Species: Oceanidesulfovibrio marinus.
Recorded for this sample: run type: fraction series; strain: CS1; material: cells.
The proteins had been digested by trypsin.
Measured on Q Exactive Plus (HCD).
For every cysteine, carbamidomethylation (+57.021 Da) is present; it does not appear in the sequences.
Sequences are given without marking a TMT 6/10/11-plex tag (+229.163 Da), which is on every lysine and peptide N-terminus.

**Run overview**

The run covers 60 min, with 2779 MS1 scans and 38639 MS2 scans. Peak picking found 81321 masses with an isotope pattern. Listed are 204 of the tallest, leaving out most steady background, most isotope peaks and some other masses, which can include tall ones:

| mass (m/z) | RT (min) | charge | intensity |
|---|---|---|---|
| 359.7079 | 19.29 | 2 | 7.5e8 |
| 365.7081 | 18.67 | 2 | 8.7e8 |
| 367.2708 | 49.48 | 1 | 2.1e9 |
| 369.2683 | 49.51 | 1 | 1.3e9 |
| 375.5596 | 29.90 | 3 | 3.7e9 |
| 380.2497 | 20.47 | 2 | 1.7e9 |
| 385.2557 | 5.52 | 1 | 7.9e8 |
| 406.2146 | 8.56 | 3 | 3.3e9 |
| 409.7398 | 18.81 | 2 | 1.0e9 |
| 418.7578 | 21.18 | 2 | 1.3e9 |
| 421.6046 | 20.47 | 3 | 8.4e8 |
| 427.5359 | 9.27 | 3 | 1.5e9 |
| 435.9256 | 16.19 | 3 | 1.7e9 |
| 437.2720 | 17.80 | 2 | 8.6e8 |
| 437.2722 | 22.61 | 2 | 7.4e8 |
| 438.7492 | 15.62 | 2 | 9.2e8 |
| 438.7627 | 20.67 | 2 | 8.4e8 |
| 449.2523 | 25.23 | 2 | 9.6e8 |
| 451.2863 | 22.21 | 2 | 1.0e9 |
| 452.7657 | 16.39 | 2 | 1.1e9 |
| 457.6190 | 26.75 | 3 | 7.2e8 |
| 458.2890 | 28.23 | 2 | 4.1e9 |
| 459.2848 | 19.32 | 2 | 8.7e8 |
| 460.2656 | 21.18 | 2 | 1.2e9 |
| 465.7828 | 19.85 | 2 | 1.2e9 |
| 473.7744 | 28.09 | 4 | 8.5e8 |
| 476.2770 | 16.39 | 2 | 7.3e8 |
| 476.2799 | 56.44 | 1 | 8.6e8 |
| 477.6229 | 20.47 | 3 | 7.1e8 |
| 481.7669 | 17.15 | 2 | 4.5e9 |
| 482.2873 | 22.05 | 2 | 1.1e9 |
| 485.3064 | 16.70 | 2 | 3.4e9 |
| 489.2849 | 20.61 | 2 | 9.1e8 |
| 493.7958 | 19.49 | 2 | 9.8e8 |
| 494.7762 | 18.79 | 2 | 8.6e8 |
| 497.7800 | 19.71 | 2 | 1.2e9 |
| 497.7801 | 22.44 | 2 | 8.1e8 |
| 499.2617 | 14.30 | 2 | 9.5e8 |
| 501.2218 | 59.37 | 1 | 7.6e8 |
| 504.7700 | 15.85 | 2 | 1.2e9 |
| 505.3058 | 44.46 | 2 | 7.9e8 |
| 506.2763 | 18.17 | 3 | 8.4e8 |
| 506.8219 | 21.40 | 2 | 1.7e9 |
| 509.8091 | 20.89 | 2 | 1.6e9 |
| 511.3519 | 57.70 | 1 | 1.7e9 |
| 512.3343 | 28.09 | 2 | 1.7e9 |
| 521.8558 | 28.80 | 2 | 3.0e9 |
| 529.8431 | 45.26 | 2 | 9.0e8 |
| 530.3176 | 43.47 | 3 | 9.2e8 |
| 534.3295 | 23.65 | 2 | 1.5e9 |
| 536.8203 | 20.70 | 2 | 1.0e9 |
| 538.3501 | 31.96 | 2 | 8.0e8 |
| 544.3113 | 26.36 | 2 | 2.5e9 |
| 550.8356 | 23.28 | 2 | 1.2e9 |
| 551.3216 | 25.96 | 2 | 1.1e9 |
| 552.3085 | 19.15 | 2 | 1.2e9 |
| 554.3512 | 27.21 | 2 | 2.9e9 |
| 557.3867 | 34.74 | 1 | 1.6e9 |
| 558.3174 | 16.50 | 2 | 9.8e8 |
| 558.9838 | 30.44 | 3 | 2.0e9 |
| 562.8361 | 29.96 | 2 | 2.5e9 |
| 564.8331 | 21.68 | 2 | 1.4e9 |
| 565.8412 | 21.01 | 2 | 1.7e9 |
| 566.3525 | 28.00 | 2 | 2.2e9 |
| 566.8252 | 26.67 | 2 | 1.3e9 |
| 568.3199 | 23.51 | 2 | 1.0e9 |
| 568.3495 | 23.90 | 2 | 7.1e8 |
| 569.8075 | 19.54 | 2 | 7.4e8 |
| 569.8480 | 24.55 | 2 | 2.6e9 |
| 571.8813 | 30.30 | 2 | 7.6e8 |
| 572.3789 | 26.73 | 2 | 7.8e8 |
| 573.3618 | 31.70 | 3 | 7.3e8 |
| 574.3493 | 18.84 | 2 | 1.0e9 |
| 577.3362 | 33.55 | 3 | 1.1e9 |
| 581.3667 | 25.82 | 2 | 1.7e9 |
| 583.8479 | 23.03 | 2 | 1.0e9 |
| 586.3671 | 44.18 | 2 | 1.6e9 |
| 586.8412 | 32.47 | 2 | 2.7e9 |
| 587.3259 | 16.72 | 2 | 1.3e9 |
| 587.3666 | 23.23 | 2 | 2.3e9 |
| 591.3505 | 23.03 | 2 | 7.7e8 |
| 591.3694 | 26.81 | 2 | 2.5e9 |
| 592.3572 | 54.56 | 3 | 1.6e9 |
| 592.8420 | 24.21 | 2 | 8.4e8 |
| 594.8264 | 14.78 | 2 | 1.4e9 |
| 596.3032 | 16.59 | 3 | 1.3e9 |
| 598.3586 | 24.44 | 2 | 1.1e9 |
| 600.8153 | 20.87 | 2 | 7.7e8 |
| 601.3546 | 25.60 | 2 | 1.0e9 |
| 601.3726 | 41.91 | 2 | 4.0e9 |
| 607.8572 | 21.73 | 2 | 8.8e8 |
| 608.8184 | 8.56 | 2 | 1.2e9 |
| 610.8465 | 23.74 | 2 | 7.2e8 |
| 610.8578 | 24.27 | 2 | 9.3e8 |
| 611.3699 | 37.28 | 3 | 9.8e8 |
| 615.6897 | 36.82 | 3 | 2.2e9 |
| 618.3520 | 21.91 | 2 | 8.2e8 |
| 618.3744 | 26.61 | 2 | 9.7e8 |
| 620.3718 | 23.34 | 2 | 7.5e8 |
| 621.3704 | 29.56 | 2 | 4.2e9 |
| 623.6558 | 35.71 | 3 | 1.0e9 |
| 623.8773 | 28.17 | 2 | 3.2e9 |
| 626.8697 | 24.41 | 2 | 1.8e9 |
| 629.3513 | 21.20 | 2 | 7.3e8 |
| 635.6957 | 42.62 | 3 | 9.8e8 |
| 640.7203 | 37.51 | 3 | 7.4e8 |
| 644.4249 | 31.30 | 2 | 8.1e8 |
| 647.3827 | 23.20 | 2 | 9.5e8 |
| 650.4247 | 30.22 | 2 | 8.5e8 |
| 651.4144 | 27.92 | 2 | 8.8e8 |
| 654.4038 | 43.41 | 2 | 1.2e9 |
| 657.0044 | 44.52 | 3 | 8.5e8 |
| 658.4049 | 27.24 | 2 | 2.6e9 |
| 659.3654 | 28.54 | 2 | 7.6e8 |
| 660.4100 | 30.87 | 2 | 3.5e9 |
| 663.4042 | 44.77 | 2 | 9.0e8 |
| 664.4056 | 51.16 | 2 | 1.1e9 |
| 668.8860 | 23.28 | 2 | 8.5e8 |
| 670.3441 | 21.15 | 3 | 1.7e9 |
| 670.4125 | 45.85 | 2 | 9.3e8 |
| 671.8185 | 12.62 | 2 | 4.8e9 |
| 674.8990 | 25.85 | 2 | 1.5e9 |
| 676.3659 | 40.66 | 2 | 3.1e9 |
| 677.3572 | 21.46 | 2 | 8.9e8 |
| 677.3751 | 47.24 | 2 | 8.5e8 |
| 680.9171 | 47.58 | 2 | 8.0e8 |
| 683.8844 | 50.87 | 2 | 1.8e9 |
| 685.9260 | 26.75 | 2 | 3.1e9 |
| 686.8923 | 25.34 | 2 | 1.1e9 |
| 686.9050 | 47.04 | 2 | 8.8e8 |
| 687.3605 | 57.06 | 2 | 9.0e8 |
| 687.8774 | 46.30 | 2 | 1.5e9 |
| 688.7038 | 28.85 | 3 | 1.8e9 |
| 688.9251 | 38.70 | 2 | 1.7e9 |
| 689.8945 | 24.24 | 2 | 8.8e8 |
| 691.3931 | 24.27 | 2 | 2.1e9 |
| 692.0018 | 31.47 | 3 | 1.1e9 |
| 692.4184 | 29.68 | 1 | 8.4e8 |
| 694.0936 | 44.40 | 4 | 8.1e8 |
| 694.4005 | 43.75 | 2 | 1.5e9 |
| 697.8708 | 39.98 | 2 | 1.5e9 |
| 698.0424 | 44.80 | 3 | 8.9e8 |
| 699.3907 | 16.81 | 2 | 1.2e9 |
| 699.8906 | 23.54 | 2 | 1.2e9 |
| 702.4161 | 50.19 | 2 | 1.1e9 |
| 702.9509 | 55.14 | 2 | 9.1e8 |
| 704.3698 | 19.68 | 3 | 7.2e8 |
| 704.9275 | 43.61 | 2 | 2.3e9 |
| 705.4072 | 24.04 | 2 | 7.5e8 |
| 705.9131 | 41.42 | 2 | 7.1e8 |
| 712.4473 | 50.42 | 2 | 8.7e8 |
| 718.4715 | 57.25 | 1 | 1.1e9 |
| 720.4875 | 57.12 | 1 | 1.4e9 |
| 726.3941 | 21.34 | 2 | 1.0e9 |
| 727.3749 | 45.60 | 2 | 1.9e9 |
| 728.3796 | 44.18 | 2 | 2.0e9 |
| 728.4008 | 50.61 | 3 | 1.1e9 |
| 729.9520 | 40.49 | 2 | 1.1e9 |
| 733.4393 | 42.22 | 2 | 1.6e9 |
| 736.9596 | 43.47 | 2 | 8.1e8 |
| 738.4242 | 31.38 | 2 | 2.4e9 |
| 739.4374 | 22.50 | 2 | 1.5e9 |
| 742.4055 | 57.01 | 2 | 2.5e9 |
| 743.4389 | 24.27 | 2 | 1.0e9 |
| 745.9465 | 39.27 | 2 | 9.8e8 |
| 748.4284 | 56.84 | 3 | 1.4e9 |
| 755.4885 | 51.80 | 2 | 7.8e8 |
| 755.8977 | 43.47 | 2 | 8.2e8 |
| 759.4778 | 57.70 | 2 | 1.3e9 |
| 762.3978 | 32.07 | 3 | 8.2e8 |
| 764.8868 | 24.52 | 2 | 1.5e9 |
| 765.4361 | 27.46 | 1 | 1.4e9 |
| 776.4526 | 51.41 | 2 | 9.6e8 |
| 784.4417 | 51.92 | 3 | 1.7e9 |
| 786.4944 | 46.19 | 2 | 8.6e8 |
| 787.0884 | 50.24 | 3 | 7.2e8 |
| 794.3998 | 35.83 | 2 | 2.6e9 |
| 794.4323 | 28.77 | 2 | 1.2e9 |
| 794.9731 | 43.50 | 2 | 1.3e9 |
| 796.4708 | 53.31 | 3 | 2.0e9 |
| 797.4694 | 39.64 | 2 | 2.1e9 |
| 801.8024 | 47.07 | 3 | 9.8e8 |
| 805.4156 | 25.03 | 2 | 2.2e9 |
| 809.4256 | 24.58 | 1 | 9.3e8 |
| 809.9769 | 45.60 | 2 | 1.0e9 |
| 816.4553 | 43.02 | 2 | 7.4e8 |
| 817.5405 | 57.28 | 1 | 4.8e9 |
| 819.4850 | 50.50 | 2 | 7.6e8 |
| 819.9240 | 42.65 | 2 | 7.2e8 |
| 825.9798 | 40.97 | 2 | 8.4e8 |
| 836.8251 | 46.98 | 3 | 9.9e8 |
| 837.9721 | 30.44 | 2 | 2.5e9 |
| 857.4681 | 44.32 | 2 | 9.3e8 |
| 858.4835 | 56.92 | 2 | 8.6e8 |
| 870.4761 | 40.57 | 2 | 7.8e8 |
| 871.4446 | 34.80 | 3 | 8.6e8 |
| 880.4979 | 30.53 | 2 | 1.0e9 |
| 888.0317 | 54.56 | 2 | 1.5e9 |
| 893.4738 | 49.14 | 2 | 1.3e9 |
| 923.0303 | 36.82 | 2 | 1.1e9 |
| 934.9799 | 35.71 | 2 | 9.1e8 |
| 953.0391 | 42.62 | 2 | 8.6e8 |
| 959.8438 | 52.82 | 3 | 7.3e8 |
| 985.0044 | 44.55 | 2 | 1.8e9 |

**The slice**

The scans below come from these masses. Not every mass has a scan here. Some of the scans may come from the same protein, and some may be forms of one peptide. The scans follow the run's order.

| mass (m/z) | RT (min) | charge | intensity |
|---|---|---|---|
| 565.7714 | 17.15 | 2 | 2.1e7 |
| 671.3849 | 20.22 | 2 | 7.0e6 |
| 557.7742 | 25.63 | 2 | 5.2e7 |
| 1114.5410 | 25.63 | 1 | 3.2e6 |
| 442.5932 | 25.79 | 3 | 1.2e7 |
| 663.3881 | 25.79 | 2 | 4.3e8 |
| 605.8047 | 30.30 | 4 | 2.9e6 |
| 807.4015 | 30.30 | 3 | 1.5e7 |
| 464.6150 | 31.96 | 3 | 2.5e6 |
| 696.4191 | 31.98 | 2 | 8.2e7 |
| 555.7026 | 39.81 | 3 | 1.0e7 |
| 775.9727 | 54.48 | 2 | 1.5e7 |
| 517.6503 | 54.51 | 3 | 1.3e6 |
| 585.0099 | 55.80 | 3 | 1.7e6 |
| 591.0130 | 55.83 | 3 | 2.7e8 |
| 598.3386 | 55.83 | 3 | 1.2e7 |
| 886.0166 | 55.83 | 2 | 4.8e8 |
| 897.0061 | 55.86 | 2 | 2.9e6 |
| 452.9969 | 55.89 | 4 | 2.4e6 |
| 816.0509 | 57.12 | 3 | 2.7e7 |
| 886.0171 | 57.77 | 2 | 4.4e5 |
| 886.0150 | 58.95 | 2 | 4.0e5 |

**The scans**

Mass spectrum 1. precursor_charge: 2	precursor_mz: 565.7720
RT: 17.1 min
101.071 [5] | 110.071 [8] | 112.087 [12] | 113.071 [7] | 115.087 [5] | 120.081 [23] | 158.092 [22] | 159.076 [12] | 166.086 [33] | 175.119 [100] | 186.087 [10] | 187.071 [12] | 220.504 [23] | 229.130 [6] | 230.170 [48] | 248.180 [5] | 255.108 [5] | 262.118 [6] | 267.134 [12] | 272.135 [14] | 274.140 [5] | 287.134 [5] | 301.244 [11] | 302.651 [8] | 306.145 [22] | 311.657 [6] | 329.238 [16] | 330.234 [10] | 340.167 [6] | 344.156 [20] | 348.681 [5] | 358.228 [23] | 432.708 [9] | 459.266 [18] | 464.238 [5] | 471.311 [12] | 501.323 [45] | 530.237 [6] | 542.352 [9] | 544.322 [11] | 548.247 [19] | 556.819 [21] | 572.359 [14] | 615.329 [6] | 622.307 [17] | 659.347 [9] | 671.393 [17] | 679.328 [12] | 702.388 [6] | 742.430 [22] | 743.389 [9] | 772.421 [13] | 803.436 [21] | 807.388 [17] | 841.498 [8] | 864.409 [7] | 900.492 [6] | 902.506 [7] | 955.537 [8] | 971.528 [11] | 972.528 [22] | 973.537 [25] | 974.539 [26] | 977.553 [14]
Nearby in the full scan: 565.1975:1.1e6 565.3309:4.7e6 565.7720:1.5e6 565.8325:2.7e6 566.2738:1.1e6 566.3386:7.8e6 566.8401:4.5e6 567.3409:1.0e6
Marked peaks: y1 (166.09) | y2 (267.13) | b2 (464.24) | b4 (622.31) | b5 (679.33) | b6 (807.39) | b7 (864.41) | y3-H2O (306.15) | y6-H2O (548.25) | b5-CH4SO (615.33) | b6-CH4SO (743.39) | immonium Q (101.07) | immonium F (120.08) | intact tag (230.17)
Sequence: SM[Oxidation]TGGQGTF (secure, 99%)
From: Elongation factor G (fusA, A0A6P1ZPD8)

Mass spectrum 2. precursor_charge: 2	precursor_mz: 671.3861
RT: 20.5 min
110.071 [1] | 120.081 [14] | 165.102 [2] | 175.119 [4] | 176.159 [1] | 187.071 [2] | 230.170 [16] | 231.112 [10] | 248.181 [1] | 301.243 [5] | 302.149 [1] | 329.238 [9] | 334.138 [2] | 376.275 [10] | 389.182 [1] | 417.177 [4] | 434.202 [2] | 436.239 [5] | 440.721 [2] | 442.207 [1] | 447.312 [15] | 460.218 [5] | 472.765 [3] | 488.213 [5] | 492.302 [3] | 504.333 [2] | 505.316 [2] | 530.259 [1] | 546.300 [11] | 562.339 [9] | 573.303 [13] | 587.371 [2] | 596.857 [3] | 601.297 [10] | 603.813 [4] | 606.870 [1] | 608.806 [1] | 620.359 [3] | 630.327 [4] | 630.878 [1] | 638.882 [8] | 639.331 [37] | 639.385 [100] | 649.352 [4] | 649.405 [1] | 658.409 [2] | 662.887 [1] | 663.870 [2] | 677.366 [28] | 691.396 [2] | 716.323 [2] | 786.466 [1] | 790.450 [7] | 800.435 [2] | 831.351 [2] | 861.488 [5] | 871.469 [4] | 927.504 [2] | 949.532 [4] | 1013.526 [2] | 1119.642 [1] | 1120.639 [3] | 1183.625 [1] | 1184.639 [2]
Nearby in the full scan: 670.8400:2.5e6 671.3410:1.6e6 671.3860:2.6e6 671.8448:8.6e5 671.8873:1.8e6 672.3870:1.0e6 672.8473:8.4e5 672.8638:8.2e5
Marked peaks: y1 (376.28) | y2 (504.33) | y6 (1013.53) | b1 (329.24) | b2 (492.30) | b3 (620.36) | b4 (691.40) | y3-CH4SO (587.37) | y4-CH4SO (658.41) | y5-CH4SO (786.47) | y6-CH4SO (949.53) | a1 (301.24) | prec-CH4SO++ (639.39) | intact tag (230.17)
Sequence: VYQAM[Oxidation]QK (probable, 90%)
From: Elongation factor G (fusA, A0A6P1ZPD8)

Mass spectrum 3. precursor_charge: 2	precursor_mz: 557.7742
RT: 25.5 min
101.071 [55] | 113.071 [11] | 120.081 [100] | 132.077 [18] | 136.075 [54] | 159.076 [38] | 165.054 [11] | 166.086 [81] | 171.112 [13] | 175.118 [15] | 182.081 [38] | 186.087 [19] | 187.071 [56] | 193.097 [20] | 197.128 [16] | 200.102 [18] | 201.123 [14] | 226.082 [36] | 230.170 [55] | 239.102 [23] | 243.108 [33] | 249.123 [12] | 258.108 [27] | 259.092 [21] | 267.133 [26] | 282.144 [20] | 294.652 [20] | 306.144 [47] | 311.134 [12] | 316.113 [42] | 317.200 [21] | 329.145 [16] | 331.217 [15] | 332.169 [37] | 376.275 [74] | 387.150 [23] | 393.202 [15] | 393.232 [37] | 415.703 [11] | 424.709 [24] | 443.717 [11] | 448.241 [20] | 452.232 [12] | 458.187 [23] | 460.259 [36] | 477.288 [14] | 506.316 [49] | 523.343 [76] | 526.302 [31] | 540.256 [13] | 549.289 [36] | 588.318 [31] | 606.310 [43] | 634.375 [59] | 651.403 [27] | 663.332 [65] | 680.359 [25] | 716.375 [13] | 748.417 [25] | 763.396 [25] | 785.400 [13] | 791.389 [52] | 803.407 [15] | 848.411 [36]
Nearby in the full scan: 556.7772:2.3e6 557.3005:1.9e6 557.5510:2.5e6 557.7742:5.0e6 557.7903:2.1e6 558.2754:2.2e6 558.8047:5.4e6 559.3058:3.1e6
Relative to scan 1, the neutral mass is about 16.00 Da lighter. Recurring here: that scan's y1 and y2. Shifted by that mass: that scan's b2 to 448.24, b4 to 606.31, b5 to 663.33, b6 to 791.39, b7 to 848.41.
Marked peaks: y1 (166.09) | y2 (267.13) | b1 (317.20) | b2 (448.24) | b3 (549.29) | b4 (606.31) | b5 (663.33) | b6 (791.39) | b7 (848.41) | y2-H2O (249.12) | y3-H2O (306.14) | a6 (763.40) | int GGQ (243.11) | immonium Q (101.07) | immonium F (120.08) | intact tag (230.17)
Sequence: SMTGGQGTF (secure, 99%)
From: Elongation factor G (fusA, A0A6P1ZPD8)

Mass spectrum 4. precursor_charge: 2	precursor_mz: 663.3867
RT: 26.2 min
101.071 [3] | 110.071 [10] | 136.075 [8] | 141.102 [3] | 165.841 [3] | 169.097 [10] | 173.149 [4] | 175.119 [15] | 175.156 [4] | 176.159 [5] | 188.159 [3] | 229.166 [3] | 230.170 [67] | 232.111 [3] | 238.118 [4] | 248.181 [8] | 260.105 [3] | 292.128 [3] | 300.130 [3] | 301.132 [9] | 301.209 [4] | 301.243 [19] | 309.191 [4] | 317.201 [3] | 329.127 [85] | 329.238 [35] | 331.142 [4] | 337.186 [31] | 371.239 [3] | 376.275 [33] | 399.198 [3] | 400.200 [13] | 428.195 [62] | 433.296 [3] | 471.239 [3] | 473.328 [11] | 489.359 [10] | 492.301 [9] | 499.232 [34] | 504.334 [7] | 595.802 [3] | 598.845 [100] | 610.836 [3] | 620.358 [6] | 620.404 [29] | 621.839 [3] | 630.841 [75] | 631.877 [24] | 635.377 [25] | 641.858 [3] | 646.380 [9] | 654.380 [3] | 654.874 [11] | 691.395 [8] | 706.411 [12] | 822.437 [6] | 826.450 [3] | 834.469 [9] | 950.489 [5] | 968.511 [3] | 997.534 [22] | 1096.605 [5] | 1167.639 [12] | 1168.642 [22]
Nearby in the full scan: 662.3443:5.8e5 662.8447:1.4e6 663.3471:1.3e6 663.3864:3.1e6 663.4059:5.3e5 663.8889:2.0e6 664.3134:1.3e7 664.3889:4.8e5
Against scan 2, the neutral mass is about 16.00 Da lighter. The peaks in common include scan 2's b1, b2, b3, b4, y1 and y2. Moved by the same mass: that scan's y6 to 997.53.
Marked peaks: y1 (376.28) | y2 (504.33) | y3 (635.38) | y4 (706.41) | y5 (834.47) | y6 (997.53) | b1 (329.24) | b2 (492.30) | b3 (620.36) | b4 (691.40) | b5 (822.44) | b6 (950.49) | a1 (301.24) | prec-H2O++ (654.38) | prec-NH3++ (654.87) | int QAM (331.14) | immonium Q (101.07) | immonium Y (136.08) | intact tag (230.17)
Sequence: VYQAMQK (secure, 99%)
From: Elongation factor G (fusA, A0A6P1ZPD8)

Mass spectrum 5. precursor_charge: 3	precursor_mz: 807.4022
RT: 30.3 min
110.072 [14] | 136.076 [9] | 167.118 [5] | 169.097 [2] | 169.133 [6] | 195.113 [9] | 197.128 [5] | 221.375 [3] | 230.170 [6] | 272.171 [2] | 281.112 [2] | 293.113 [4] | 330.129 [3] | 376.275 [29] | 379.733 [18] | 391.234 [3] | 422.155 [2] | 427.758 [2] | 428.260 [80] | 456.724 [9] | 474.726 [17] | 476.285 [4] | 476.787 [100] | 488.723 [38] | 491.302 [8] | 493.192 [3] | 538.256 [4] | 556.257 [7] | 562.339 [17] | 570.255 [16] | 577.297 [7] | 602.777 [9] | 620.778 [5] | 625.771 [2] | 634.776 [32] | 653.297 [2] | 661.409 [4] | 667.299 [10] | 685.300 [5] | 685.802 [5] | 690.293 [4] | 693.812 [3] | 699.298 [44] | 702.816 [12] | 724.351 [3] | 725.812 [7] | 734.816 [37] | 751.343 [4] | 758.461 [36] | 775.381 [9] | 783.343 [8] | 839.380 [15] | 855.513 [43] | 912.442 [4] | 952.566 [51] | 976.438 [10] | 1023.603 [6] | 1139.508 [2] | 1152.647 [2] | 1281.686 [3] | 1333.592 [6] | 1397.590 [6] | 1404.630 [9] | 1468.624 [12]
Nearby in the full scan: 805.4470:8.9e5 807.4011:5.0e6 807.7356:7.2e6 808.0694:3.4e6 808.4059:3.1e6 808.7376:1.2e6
Marked peaks: y1 (376.28) | y2 (491.30) | y3 (562.34) | y4 (661.41) | y5 (758.46) | y5++ (379.73) | y6 (855.51) | y6++ (428.26) | y7 (952.57) | y7++ (476.79) | y8 (1023.60) | y9 (1152.65) | y10 (1281.69) | b4 (724.35) | b5 (839.38) | b6 (976.44) | b6++ (488.72) | b7 (1139.51) | b7++ (570.26) | b8++ (634.78) | b9 (1397.59) | b9++ (699.30) | b10 (1468.62) | b10++ (734.82) | b11++ (783.34) | b5-CH4SO (775.38) | b6-CH4SO (912.44) | b8-H2O++ (625.77) | b9-CH4SO (1333.59) | b9-H2O++ (690.29) | b10-CH4SO (1404.63) | b10-H2O++ (725.81) | int PP-CO (167.12) | int AP (169.10) | int PV-CO (169.13) | int PP (195.11) | int PV (197.13) | int YE (293.11) | int EEA (330.13) | int PPPV (391.23) | int YEE (422.16) | int YEEA (493.19) | int PPPVAD (577.30) | immonium H (110.07) | immonium Y (136.08) | intact tag (230.17)
Sequence: AM[Oxidation]EFDHYEEAPPPVADK (secure, 99%)
From: Elongation factor G (fusA, A0A6P1ZPD8)

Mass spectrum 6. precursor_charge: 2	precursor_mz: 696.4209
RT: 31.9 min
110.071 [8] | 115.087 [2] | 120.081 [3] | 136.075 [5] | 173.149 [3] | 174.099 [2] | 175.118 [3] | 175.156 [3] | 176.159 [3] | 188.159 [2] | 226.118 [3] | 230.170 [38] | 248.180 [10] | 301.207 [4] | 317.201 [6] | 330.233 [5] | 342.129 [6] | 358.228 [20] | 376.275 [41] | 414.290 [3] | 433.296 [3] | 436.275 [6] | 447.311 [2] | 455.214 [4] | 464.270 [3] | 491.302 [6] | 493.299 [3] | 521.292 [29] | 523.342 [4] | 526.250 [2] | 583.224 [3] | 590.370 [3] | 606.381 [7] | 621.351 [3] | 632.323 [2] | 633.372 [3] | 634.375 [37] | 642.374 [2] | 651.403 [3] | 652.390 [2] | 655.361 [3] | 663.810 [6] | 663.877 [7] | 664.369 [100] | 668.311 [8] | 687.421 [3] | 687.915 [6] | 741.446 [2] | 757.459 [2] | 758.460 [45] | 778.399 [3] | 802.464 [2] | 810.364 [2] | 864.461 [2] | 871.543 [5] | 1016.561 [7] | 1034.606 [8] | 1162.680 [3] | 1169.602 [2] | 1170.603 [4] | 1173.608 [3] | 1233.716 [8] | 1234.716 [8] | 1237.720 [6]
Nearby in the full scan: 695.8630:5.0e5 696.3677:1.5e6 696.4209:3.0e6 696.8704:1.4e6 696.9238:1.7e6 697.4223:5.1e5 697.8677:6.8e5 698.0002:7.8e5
Marked peaks: y1 (376.28) | y2 (491.30) | y3 (590.37) | y5 (758.46) | y6 (871.54) | y6++ (436.28) | y7 (1034.61) | b1 (358.23) | b2 (521.29) | b3 (634.38) | b5 (802.46) | b7 (1016.56) | a1 (330.23) | a2 (493.30) | a3 (606.38) | immonium Y (136.08) | intact tag (230.17)
Sequence: QYIPAVDK (secure, 99%)
From: Elongation factor G (fusA, A0A6P1ZPD8)

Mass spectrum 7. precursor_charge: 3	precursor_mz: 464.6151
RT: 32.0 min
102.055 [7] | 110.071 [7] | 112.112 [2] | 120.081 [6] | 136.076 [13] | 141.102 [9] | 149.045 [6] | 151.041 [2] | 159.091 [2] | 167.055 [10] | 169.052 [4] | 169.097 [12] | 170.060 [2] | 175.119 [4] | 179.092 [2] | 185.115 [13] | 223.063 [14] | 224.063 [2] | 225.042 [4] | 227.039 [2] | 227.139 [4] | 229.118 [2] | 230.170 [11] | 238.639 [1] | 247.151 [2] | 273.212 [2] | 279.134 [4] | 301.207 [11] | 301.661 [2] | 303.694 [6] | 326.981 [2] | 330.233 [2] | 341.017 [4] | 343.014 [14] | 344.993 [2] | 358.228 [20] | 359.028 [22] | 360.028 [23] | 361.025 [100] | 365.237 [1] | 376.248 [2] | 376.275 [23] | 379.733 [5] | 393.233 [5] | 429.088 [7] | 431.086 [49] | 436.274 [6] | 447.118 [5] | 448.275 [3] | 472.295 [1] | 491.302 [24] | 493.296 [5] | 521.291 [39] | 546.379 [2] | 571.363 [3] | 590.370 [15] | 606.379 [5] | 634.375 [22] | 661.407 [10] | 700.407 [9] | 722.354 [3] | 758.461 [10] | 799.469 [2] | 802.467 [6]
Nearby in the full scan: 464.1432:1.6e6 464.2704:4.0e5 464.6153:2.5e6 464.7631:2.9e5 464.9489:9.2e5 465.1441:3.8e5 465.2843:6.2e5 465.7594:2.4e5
The same neutral mass as scan 6, at another charge and at about the same time. The peaks in common include scan 6's b2, b3, b5, y1, y2, y3, y5 and y6++.
Marked peaks: y1 (376.28) | y2 (491.30) | y3 (590.37) | y4 (661.41) | y5 (758.46) | y5++ (379.73) | y6++ (436.27) | b1 (358.23) | b2 (521.29) | b3 (634.38) | b5 (802.47) | a1 (330.23) | a2 (493.30) | a3 (606.38) | immonium Y (136.08) | intact tag (230.17)
Sequence: QYIPAVDK (secure, 99%)
From: Elongation factor G (fusA, A0A6P1ZPD8)

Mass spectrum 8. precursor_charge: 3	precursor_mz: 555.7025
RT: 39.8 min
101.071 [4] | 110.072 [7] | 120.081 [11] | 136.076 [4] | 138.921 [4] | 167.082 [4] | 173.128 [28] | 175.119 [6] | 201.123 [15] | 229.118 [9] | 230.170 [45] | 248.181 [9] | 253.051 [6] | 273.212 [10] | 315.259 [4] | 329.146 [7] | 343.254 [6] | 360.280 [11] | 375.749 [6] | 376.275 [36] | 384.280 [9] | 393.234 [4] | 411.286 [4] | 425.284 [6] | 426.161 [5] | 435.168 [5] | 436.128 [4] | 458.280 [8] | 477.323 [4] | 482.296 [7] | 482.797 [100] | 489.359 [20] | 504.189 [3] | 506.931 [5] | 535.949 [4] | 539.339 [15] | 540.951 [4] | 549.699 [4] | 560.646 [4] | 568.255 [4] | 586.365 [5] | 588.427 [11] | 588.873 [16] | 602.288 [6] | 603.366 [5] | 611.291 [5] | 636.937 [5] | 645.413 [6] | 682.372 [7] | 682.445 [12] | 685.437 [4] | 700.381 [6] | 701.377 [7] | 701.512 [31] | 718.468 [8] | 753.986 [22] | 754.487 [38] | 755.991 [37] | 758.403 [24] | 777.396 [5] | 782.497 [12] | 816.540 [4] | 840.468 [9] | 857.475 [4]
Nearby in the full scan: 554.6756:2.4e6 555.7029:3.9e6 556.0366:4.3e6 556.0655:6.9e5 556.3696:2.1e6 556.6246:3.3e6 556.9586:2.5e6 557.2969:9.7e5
Marked peaks: y1 (376.28) | y2 (489.36) | y3 (588.43) | y4 (701.51) | y5 (816.54) | y7++ (636.94) | b1 (393.23) | b2++ (375.75) | b3++ (425.28) | b4++ (482.80) | b5++ (539.34) | b6++ (588.87) | b7++ (645.41) | prec-H2O+++ (549.70) | immonium Y (136.08) | intact tag (230.17)
Sequence: YKVDIVLK (secure, 99%)
From: Elongation factor G (fusA, A0A6P1ZPD8)

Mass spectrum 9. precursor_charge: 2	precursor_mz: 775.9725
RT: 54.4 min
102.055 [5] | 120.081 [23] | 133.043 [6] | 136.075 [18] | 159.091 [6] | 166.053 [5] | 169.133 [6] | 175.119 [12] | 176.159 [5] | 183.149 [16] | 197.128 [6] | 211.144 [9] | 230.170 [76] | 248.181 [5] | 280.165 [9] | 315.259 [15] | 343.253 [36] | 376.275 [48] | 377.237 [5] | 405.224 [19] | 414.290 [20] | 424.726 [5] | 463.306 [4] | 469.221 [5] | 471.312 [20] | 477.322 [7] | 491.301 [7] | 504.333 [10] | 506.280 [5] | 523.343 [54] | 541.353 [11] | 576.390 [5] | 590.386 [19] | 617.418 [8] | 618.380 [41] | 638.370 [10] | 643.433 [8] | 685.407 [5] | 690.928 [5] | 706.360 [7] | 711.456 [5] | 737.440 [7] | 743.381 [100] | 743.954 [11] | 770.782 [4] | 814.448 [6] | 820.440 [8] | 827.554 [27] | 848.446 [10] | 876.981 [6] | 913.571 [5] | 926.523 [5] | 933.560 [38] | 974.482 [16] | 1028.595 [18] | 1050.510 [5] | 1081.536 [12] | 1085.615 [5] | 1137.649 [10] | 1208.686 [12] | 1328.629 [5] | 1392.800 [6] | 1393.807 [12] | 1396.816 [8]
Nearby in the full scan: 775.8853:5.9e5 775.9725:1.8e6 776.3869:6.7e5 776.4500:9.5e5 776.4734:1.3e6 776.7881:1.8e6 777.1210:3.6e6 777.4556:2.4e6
Marked peaks: y1 (376.28) | y2 (523.34) | y3 (638.37) | y4 (737.44) | y6 (933.56) | y8 (1137.65) | y9 (1208.69) | b1 (343.25) | b2 (414.29) | b3 (471.31) | b4 (618.38) | b7 (913.57) | b8 (1028.60) | a1 (315.26) | a4 (590.39) | immonium F (120.08) | intact tag (230.17)
Sequence: LAGFPVVDFK (secure, 99%)
From: Elongation factor G (fusA, A0A6P1ZPD8)

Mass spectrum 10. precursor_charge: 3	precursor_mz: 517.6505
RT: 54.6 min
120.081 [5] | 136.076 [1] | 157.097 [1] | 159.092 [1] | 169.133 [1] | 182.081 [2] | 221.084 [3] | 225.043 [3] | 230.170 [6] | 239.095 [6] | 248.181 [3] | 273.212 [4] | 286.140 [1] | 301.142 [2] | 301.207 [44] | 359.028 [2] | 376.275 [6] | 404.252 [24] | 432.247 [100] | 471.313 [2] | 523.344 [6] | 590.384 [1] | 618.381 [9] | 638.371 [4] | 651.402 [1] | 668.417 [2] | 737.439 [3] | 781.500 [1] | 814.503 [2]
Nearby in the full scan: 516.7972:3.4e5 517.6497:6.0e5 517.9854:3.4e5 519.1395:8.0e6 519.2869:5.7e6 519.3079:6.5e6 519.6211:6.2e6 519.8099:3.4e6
Same neutral mass as scan 9, in a different charge state and at about the same time. Shared peaks include that scan's b3, b4, y1, y2, y3 and y4.
Marked peaks: y1 (376.28) | y2 (523.34) | y3 (638.37) | y4 (737.44) | b3 (471.31) | b4 (618.38) | b6 (814.50) | a4 (590.38) | immonium F (120.08) | intact tag (230.17)
Sequence: LAGFPVVDFK (secure, 98%)
From: Elongation factor G (fusA, A0A6P1ZPD8)

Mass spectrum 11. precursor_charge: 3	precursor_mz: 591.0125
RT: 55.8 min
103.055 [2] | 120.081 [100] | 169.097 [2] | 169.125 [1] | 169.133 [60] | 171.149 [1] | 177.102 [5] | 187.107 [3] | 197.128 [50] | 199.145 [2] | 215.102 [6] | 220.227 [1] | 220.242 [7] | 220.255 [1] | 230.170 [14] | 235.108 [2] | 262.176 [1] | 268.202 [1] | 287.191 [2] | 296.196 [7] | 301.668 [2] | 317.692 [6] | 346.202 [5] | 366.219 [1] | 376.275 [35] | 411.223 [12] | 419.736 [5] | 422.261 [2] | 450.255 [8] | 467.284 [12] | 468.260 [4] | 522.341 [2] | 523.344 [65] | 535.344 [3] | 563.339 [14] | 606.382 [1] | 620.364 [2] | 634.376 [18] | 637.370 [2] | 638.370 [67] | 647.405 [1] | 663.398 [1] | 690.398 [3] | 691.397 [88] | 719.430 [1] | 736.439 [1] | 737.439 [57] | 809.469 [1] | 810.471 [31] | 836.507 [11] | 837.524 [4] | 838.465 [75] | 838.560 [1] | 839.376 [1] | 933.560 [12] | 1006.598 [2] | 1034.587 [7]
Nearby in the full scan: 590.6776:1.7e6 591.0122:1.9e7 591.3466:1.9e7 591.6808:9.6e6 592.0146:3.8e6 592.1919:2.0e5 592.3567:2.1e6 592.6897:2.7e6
Against scan 9, the neutral mass is about 220.09 Da heavier. The peaks in common include scan 9's y1, y2, y3, y4 and y6. Shifted by that mass: that scan's b1 to 563.34 (b3 here), b2 to 634.38 (b4 here), b3 to 691.40 (b5 here), b4 to 838.47 (b6 here).
Marked peaks: y1 (376.28) | y2 (523.34) | y2++ (262.18) | y3 (638.37) | y4 (737.44) | y5 (836.51) | y6 (933.56) | y6++ (467.28) | b1 (287.19) | b2 (450.26) | b3 (563.34) | b4 (634.38) | b5 (691.40) | b6 (838.47) | b8 (1034.59) | y3-H2O (620.36) | y4-H2O (719.43) | a2 (422.26) | a3 (535.34) | a4 (606.38) | a5 (663.40) | a6 (810.47) | a8 (1006.60) | int PV-CO (169.13) | int VV-CO (171.15) | int VD-CO (187.11) | int PV (197.13) | int VV (199.15) | int VD (215.10) | int PVV (296.20) | int PVVD (411.22) | immonium F (120.08) | intact tag (230.17)
Sequence: GYLAGFPVVDFK (secure, 99%)
From: Elongation factor G (fusA, A0A6P1ZPD8)

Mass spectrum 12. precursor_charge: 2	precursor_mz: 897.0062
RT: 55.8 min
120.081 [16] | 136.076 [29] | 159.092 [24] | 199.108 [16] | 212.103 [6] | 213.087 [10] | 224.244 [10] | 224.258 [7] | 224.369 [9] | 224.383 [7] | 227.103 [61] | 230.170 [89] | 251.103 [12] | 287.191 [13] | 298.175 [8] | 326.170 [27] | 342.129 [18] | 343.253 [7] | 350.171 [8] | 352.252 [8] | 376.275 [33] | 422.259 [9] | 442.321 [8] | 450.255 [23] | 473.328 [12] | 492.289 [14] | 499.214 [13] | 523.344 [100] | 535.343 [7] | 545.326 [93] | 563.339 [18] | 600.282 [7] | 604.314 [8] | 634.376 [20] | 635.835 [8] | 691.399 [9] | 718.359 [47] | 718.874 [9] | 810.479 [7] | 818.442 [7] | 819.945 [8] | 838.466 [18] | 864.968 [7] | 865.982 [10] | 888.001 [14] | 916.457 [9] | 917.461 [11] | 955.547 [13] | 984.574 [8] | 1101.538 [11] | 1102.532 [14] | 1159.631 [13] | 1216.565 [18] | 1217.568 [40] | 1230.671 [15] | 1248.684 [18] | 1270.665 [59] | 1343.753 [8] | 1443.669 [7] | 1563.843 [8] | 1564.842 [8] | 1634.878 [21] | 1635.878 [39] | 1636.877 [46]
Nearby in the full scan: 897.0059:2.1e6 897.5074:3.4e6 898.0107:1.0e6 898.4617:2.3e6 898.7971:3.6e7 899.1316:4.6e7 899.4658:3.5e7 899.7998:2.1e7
Relative to scan 11, the neutral mass is about 21.98 Da heavier. Recurring here: that scan's b1, b2, b3, b4, b5, b6, y1 and y2. Moved by the same mass: that scan's y6 to 955.55.
Marked peaks: y1 (376.28) | y2 (523.34) | y6 (955.55) | y8 (1159.63) | y9 (1230.67) | y10 (1343.75) | b1 (287.19) | b2 (450.26) | b3 (563.34) | b4 (634.38) | b5 (691.40) | b6 (838.47) | b10 (1270.67) | b3-H2O (545.33) | a2 (422.26) | a3 (535.34) | prec-H2O++ (888.00) | immonium F (120.08) | immonium Y (136.08) | intact tag (230.17)
Sequence: GYLAGFPVVDFK, carrying a sodium ion in place of a proton (+21.982 Da) at an undetermined site (probable, 90%)
From: Elongation factor G (fusA, A0A6P1ZPD8)

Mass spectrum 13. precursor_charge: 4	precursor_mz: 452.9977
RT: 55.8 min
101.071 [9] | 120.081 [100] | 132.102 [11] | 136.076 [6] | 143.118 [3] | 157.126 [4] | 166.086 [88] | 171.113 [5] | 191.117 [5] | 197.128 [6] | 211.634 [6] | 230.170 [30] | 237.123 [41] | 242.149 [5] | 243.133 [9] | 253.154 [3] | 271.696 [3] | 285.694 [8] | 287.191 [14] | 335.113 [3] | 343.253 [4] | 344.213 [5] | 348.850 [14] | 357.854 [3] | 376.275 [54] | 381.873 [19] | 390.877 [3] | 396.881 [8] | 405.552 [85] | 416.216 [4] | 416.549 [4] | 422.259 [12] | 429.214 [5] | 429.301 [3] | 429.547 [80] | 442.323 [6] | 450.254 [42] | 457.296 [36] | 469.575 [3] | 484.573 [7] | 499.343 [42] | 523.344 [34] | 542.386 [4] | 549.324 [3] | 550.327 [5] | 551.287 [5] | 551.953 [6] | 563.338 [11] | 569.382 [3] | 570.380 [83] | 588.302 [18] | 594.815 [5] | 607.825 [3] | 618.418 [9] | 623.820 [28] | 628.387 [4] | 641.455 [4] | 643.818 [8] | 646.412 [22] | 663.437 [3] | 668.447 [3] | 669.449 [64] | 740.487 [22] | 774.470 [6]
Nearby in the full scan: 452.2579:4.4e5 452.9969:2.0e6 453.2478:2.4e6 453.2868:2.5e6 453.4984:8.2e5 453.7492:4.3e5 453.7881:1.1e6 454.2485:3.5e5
Against scan 11, this peptide measures about 37.95 Da heavier. Recurring here: that scan's b1, b2, b3, y1 and y2.
Marked peaks: y1 (376.28) | y2 (523.34) | y8++ (588.30) | y9++ (623.82) | b1 (287.19) | b2 (450.25) | b3 (563.34) | y5-NH3++ (429.21) | a2 (422.26) | int LAG (242.15) | immonium F (120.08) | immonium Y (136.08) | intact tag (230.17)
Sequence: GYLAGFPVVDFK with a calcium ion in place of two protons (+37.947 Da); the site is not settled (probable, 90%)
From: Elongation factor G (fusA, A0A6P1ZPD8)

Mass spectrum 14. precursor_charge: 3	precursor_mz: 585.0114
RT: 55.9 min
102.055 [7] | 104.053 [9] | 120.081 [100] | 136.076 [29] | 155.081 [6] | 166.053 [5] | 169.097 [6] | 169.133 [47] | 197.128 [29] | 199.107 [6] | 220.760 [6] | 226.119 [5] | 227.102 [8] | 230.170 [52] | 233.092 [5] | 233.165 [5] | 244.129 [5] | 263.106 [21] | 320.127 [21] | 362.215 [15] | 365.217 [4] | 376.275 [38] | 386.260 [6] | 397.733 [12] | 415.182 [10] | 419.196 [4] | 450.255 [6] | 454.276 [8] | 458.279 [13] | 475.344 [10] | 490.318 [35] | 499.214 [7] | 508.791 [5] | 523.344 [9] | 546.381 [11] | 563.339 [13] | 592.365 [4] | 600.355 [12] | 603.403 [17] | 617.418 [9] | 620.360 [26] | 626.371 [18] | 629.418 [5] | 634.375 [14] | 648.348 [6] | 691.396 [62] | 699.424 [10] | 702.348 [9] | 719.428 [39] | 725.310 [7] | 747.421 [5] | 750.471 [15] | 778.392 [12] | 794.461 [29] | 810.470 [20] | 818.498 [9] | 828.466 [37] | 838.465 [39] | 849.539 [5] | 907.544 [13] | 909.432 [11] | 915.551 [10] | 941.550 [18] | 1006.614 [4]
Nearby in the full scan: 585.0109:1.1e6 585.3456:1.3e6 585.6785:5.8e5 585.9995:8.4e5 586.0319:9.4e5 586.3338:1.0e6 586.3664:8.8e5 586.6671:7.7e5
Relative to scan 11, this peptide measures about 18.00 Da lighter. Recurring here: scan 11's b2, b3, b4, b5, b6, y1 and y2. Moved by the same mass, divided by the ion's charge: scan 11's y3 to 620.36, y4 to 719.43, y5 to 818.50, y6 to 915.55, y6++ to 458.28.
Marked peaks: y1 (376.28) | y2 (523.34) | y3 (620.36) | y4 (719.43) | y5 (818.50) | y6 (915.55) | y6++ (458.28) | b2 (450.26) | b3 (563.34) | b4 (634.38) | b5 (691.40) | b6 (838.47) | a6 (810.47) | immonium F (120.08) | immonium Y (136.08) | intact tag (230.17)
Sequence: GYLAGFPVVD[Dehydrated]FK (probable, 90%)
From: Elongation factor G (fusA, A0A6P1ZPD8)

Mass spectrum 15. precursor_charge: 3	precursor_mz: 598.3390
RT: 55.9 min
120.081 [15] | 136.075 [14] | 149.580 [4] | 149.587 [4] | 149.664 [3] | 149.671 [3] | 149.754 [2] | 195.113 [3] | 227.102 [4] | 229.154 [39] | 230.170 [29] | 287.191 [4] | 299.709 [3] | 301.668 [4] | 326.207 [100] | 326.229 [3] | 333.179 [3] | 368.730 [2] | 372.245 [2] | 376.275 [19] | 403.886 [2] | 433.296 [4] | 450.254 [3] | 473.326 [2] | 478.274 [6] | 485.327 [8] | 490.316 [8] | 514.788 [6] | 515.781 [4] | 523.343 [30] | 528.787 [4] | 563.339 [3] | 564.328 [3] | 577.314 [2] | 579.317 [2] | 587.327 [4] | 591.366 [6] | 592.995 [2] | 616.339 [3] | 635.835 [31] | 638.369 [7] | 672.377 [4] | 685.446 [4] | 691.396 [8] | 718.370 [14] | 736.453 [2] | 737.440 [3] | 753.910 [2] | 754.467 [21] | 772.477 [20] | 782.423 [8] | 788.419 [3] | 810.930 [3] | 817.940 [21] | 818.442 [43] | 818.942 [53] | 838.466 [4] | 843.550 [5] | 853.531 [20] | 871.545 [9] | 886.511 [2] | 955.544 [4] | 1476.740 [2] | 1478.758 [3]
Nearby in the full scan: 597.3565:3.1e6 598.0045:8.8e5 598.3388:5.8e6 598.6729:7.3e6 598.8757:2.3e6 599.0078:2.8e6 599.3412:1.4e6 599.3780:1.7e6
The same neutral mass and time as scan 12, whose b2, b3, b5, b6, y2 and y6 recur. So it is probably the same peptide, though this scan can't settle it alone.
Marked peaks: no assignments
Sequence: unknown

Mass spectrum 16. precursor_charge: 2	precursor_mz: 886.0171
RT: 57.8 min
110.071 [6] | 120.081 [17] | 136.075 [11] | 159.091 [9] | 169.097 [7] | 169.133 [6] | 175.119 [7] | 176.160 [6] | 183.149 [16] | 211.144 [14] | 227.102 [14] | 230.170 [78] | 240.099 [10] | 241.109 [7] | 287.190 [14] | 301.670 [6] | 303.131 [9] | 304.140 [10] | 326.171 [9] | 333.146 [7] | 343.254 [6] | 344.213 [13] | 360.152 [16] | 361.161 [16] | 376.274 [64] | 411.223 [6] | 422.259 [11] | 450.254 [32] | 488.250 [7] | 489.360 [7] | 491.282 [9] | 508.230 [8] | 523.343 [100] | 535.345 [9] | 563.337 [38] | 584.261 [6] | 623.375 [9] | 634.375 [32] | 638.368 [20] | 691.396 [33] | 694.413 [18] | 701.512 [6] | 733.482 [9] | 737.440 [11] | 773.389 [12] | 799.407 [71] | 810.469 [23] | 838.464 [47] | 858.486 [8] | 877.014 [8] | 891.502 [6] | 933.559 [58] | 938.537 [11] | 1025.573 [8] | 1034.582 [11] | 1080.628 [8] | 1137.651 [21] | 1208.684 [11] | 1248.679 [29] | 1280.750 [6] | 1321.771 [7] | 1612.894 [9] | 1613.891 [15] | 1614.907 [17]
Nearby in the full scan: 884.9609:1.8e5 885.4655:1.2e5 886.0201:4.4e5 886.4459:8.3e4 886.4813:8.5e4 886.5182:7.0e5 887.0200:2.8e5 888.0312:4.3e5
Same neutral mass as scan 11, at another charge, but 2 min later. The peaks in common include that scan's b5, b6, b8, y1, y2, y3, y4 and y6.
Marked peaks: y1 (376.27) | y2 (523.34) | y3 (638.37) | y4 (737.44) | y6 (933.56) | y7 (1080.63) | y8 (1137.65) | y9 (1208.68) | y10 (1321.77) | b1 (287.19) | b2 (450.25) | b3 (563.34) | b4 (634.38) | b5 (691.40) | b6 (838.46) | b8 (1034.58) | b10 (1248.68) | a2 (422.26) | a3 (535.35) | a6 (810.47) | prec-H2O++ (877.01) | int PVVD (411.22) | immonium F (120.08) | immonium Y (136.08) | intact tag (230.17)
Sequence: GYLAGFPVVDFK (secure, 99%)
From: Elongation factor G (fusA, A0A6P1ZPD8)

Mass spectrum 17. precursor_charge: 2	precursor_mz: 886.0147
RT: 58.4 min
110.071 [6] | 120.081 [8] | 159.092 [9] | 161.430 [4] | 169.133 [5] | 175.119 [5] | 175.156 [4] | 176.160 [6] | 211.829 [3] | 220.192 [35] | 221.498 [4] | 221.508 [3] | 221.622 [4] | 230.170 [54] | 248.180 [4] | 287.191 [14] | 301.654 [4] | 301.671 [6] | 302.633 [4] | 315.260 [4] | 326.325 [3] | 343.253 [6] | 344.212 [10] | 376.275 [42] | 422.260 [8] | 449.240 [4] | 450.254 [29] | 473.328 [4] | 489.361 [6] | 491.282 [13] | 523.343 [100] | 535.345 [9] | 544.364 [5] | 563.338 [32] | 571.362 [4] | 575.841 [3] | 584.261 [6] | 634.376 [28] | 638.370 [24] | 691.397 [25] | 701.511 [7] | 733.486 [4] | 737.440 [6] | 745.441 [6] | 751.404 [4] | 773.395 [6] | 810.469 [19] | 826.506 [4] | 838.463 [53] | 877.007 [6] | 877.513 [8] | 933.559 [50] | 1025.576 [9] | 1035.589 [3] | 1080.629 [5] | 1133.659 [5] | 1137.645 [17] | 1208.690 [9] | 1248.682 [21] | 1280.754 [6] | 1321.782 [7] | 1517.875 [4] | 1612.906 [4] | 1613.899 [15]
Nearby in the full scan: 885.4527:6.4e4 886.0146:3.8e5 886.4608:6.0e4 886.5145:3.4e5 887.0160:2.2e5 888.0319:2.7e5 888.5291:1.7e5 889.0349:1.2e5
The same neutral mass as scan 11, in a different charge state, but 3 min later. Shared peaks include scan 11's b4, b5, b6, y1, y2, y3, y4 and y6.
Marked peaks: y1 (376.28) | y2 (523.34) | y3 (638.37) | y4 (737.44) | y6 (933.56) | y7 (1080.63) | y8 (1137.65) | y9 (1208.69) | b1 (287.19) | b2 (450.25) | b3 (563.34) | b4 (634.38) | b5 (691.40) | b6 (838.46) | b9 (1133.66) | b10 (1248.68) | a2 (422.26) | a3 (535.35) | a6 (810.47) | prec-H2O++ (877.01) | immonium F (120.08) | intact tag (230.17) | prec-H2O++ iso1 (877.51)
Sequence: GYLAGFPVVDFK (secure, 99%)
From: Elongation factor G (fusA, A0A6P1ZPD8)

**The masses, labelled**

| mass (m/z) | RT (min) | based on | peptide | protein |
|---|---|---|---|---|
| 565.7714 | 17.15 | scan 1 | SM[Oxidation]TGGQGTF | fusA |
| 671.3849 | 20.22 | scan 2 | VYQAM[Oxidation]QK | fusA |
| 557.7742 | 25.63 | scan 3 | SMTGGQGTF | fusA |
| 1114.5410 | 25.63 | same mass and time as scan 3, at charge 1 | SMTGGQGTF | fusA |
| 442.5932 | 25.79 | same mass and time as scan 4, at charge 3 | VYQAMQK | fusA |
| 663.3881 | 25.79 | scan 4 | VYQAMQK | fusA |
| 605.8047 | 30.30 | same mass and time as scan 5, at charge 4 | AM[Oxidation]EFDHYEEAPPPVADK | fusA |
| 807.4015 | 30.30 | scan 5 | AM[Oxidation]EFDHYEEAPPPVADK | fusA |
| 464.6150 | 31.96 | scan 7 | QYIPAVDK | fusA |
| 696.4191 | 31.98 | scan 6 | QYIPAVDK | fusA |
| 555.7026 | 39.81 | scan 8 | YKVDIVLK | fusA |
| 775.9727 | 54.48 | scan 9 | LAGFPVVDFK | fusA |
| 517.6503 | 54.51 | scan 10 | LAGFPVVDFK | fusA |
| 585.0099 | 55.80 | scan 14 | GYLAGFPVVD[Dehydrated]FK | fusA |
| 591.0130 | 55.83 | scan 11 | GYLAGFPVVDFK | fusA |
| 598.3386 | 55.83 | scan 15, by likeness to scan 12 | GYLAGFPVVDFK + a sodium ion in place of a proton (+21.982 Da) (site open) | fusA |
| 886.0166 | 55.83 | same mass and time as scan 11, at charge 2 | GYLAGFPVVDFK | fusA |
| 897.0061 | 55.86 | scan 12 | GYLAGFPVVDFK and a sodium ion in place of a proton (+21.982 Da), position not fixed by the fragments | fusA |
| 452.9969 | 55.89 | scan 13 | GYLAGFPVVDFK, carrying a calcium ion in place of two protons (+37.947 Da) at an undetermined site | fusA |
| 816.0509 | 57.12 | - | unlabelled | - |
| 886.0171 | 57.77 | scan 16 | GYLAGFPVVDFK | fusA |
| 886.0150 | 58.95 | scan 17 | GYLAGFPVVDFK | fusA |

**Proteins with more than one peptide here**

- Scans 1, 2, 3, 4, 5, 6, 7, 8, 9, 10, 11, 12, 13, 14, 16 and 17: 7 peptides of Elongation factor G (fusA, A0A6P1ZPD8). These scans cover residues 414-420, 460-467, 527-534, 543-554 and 651-676 of its 686 residues.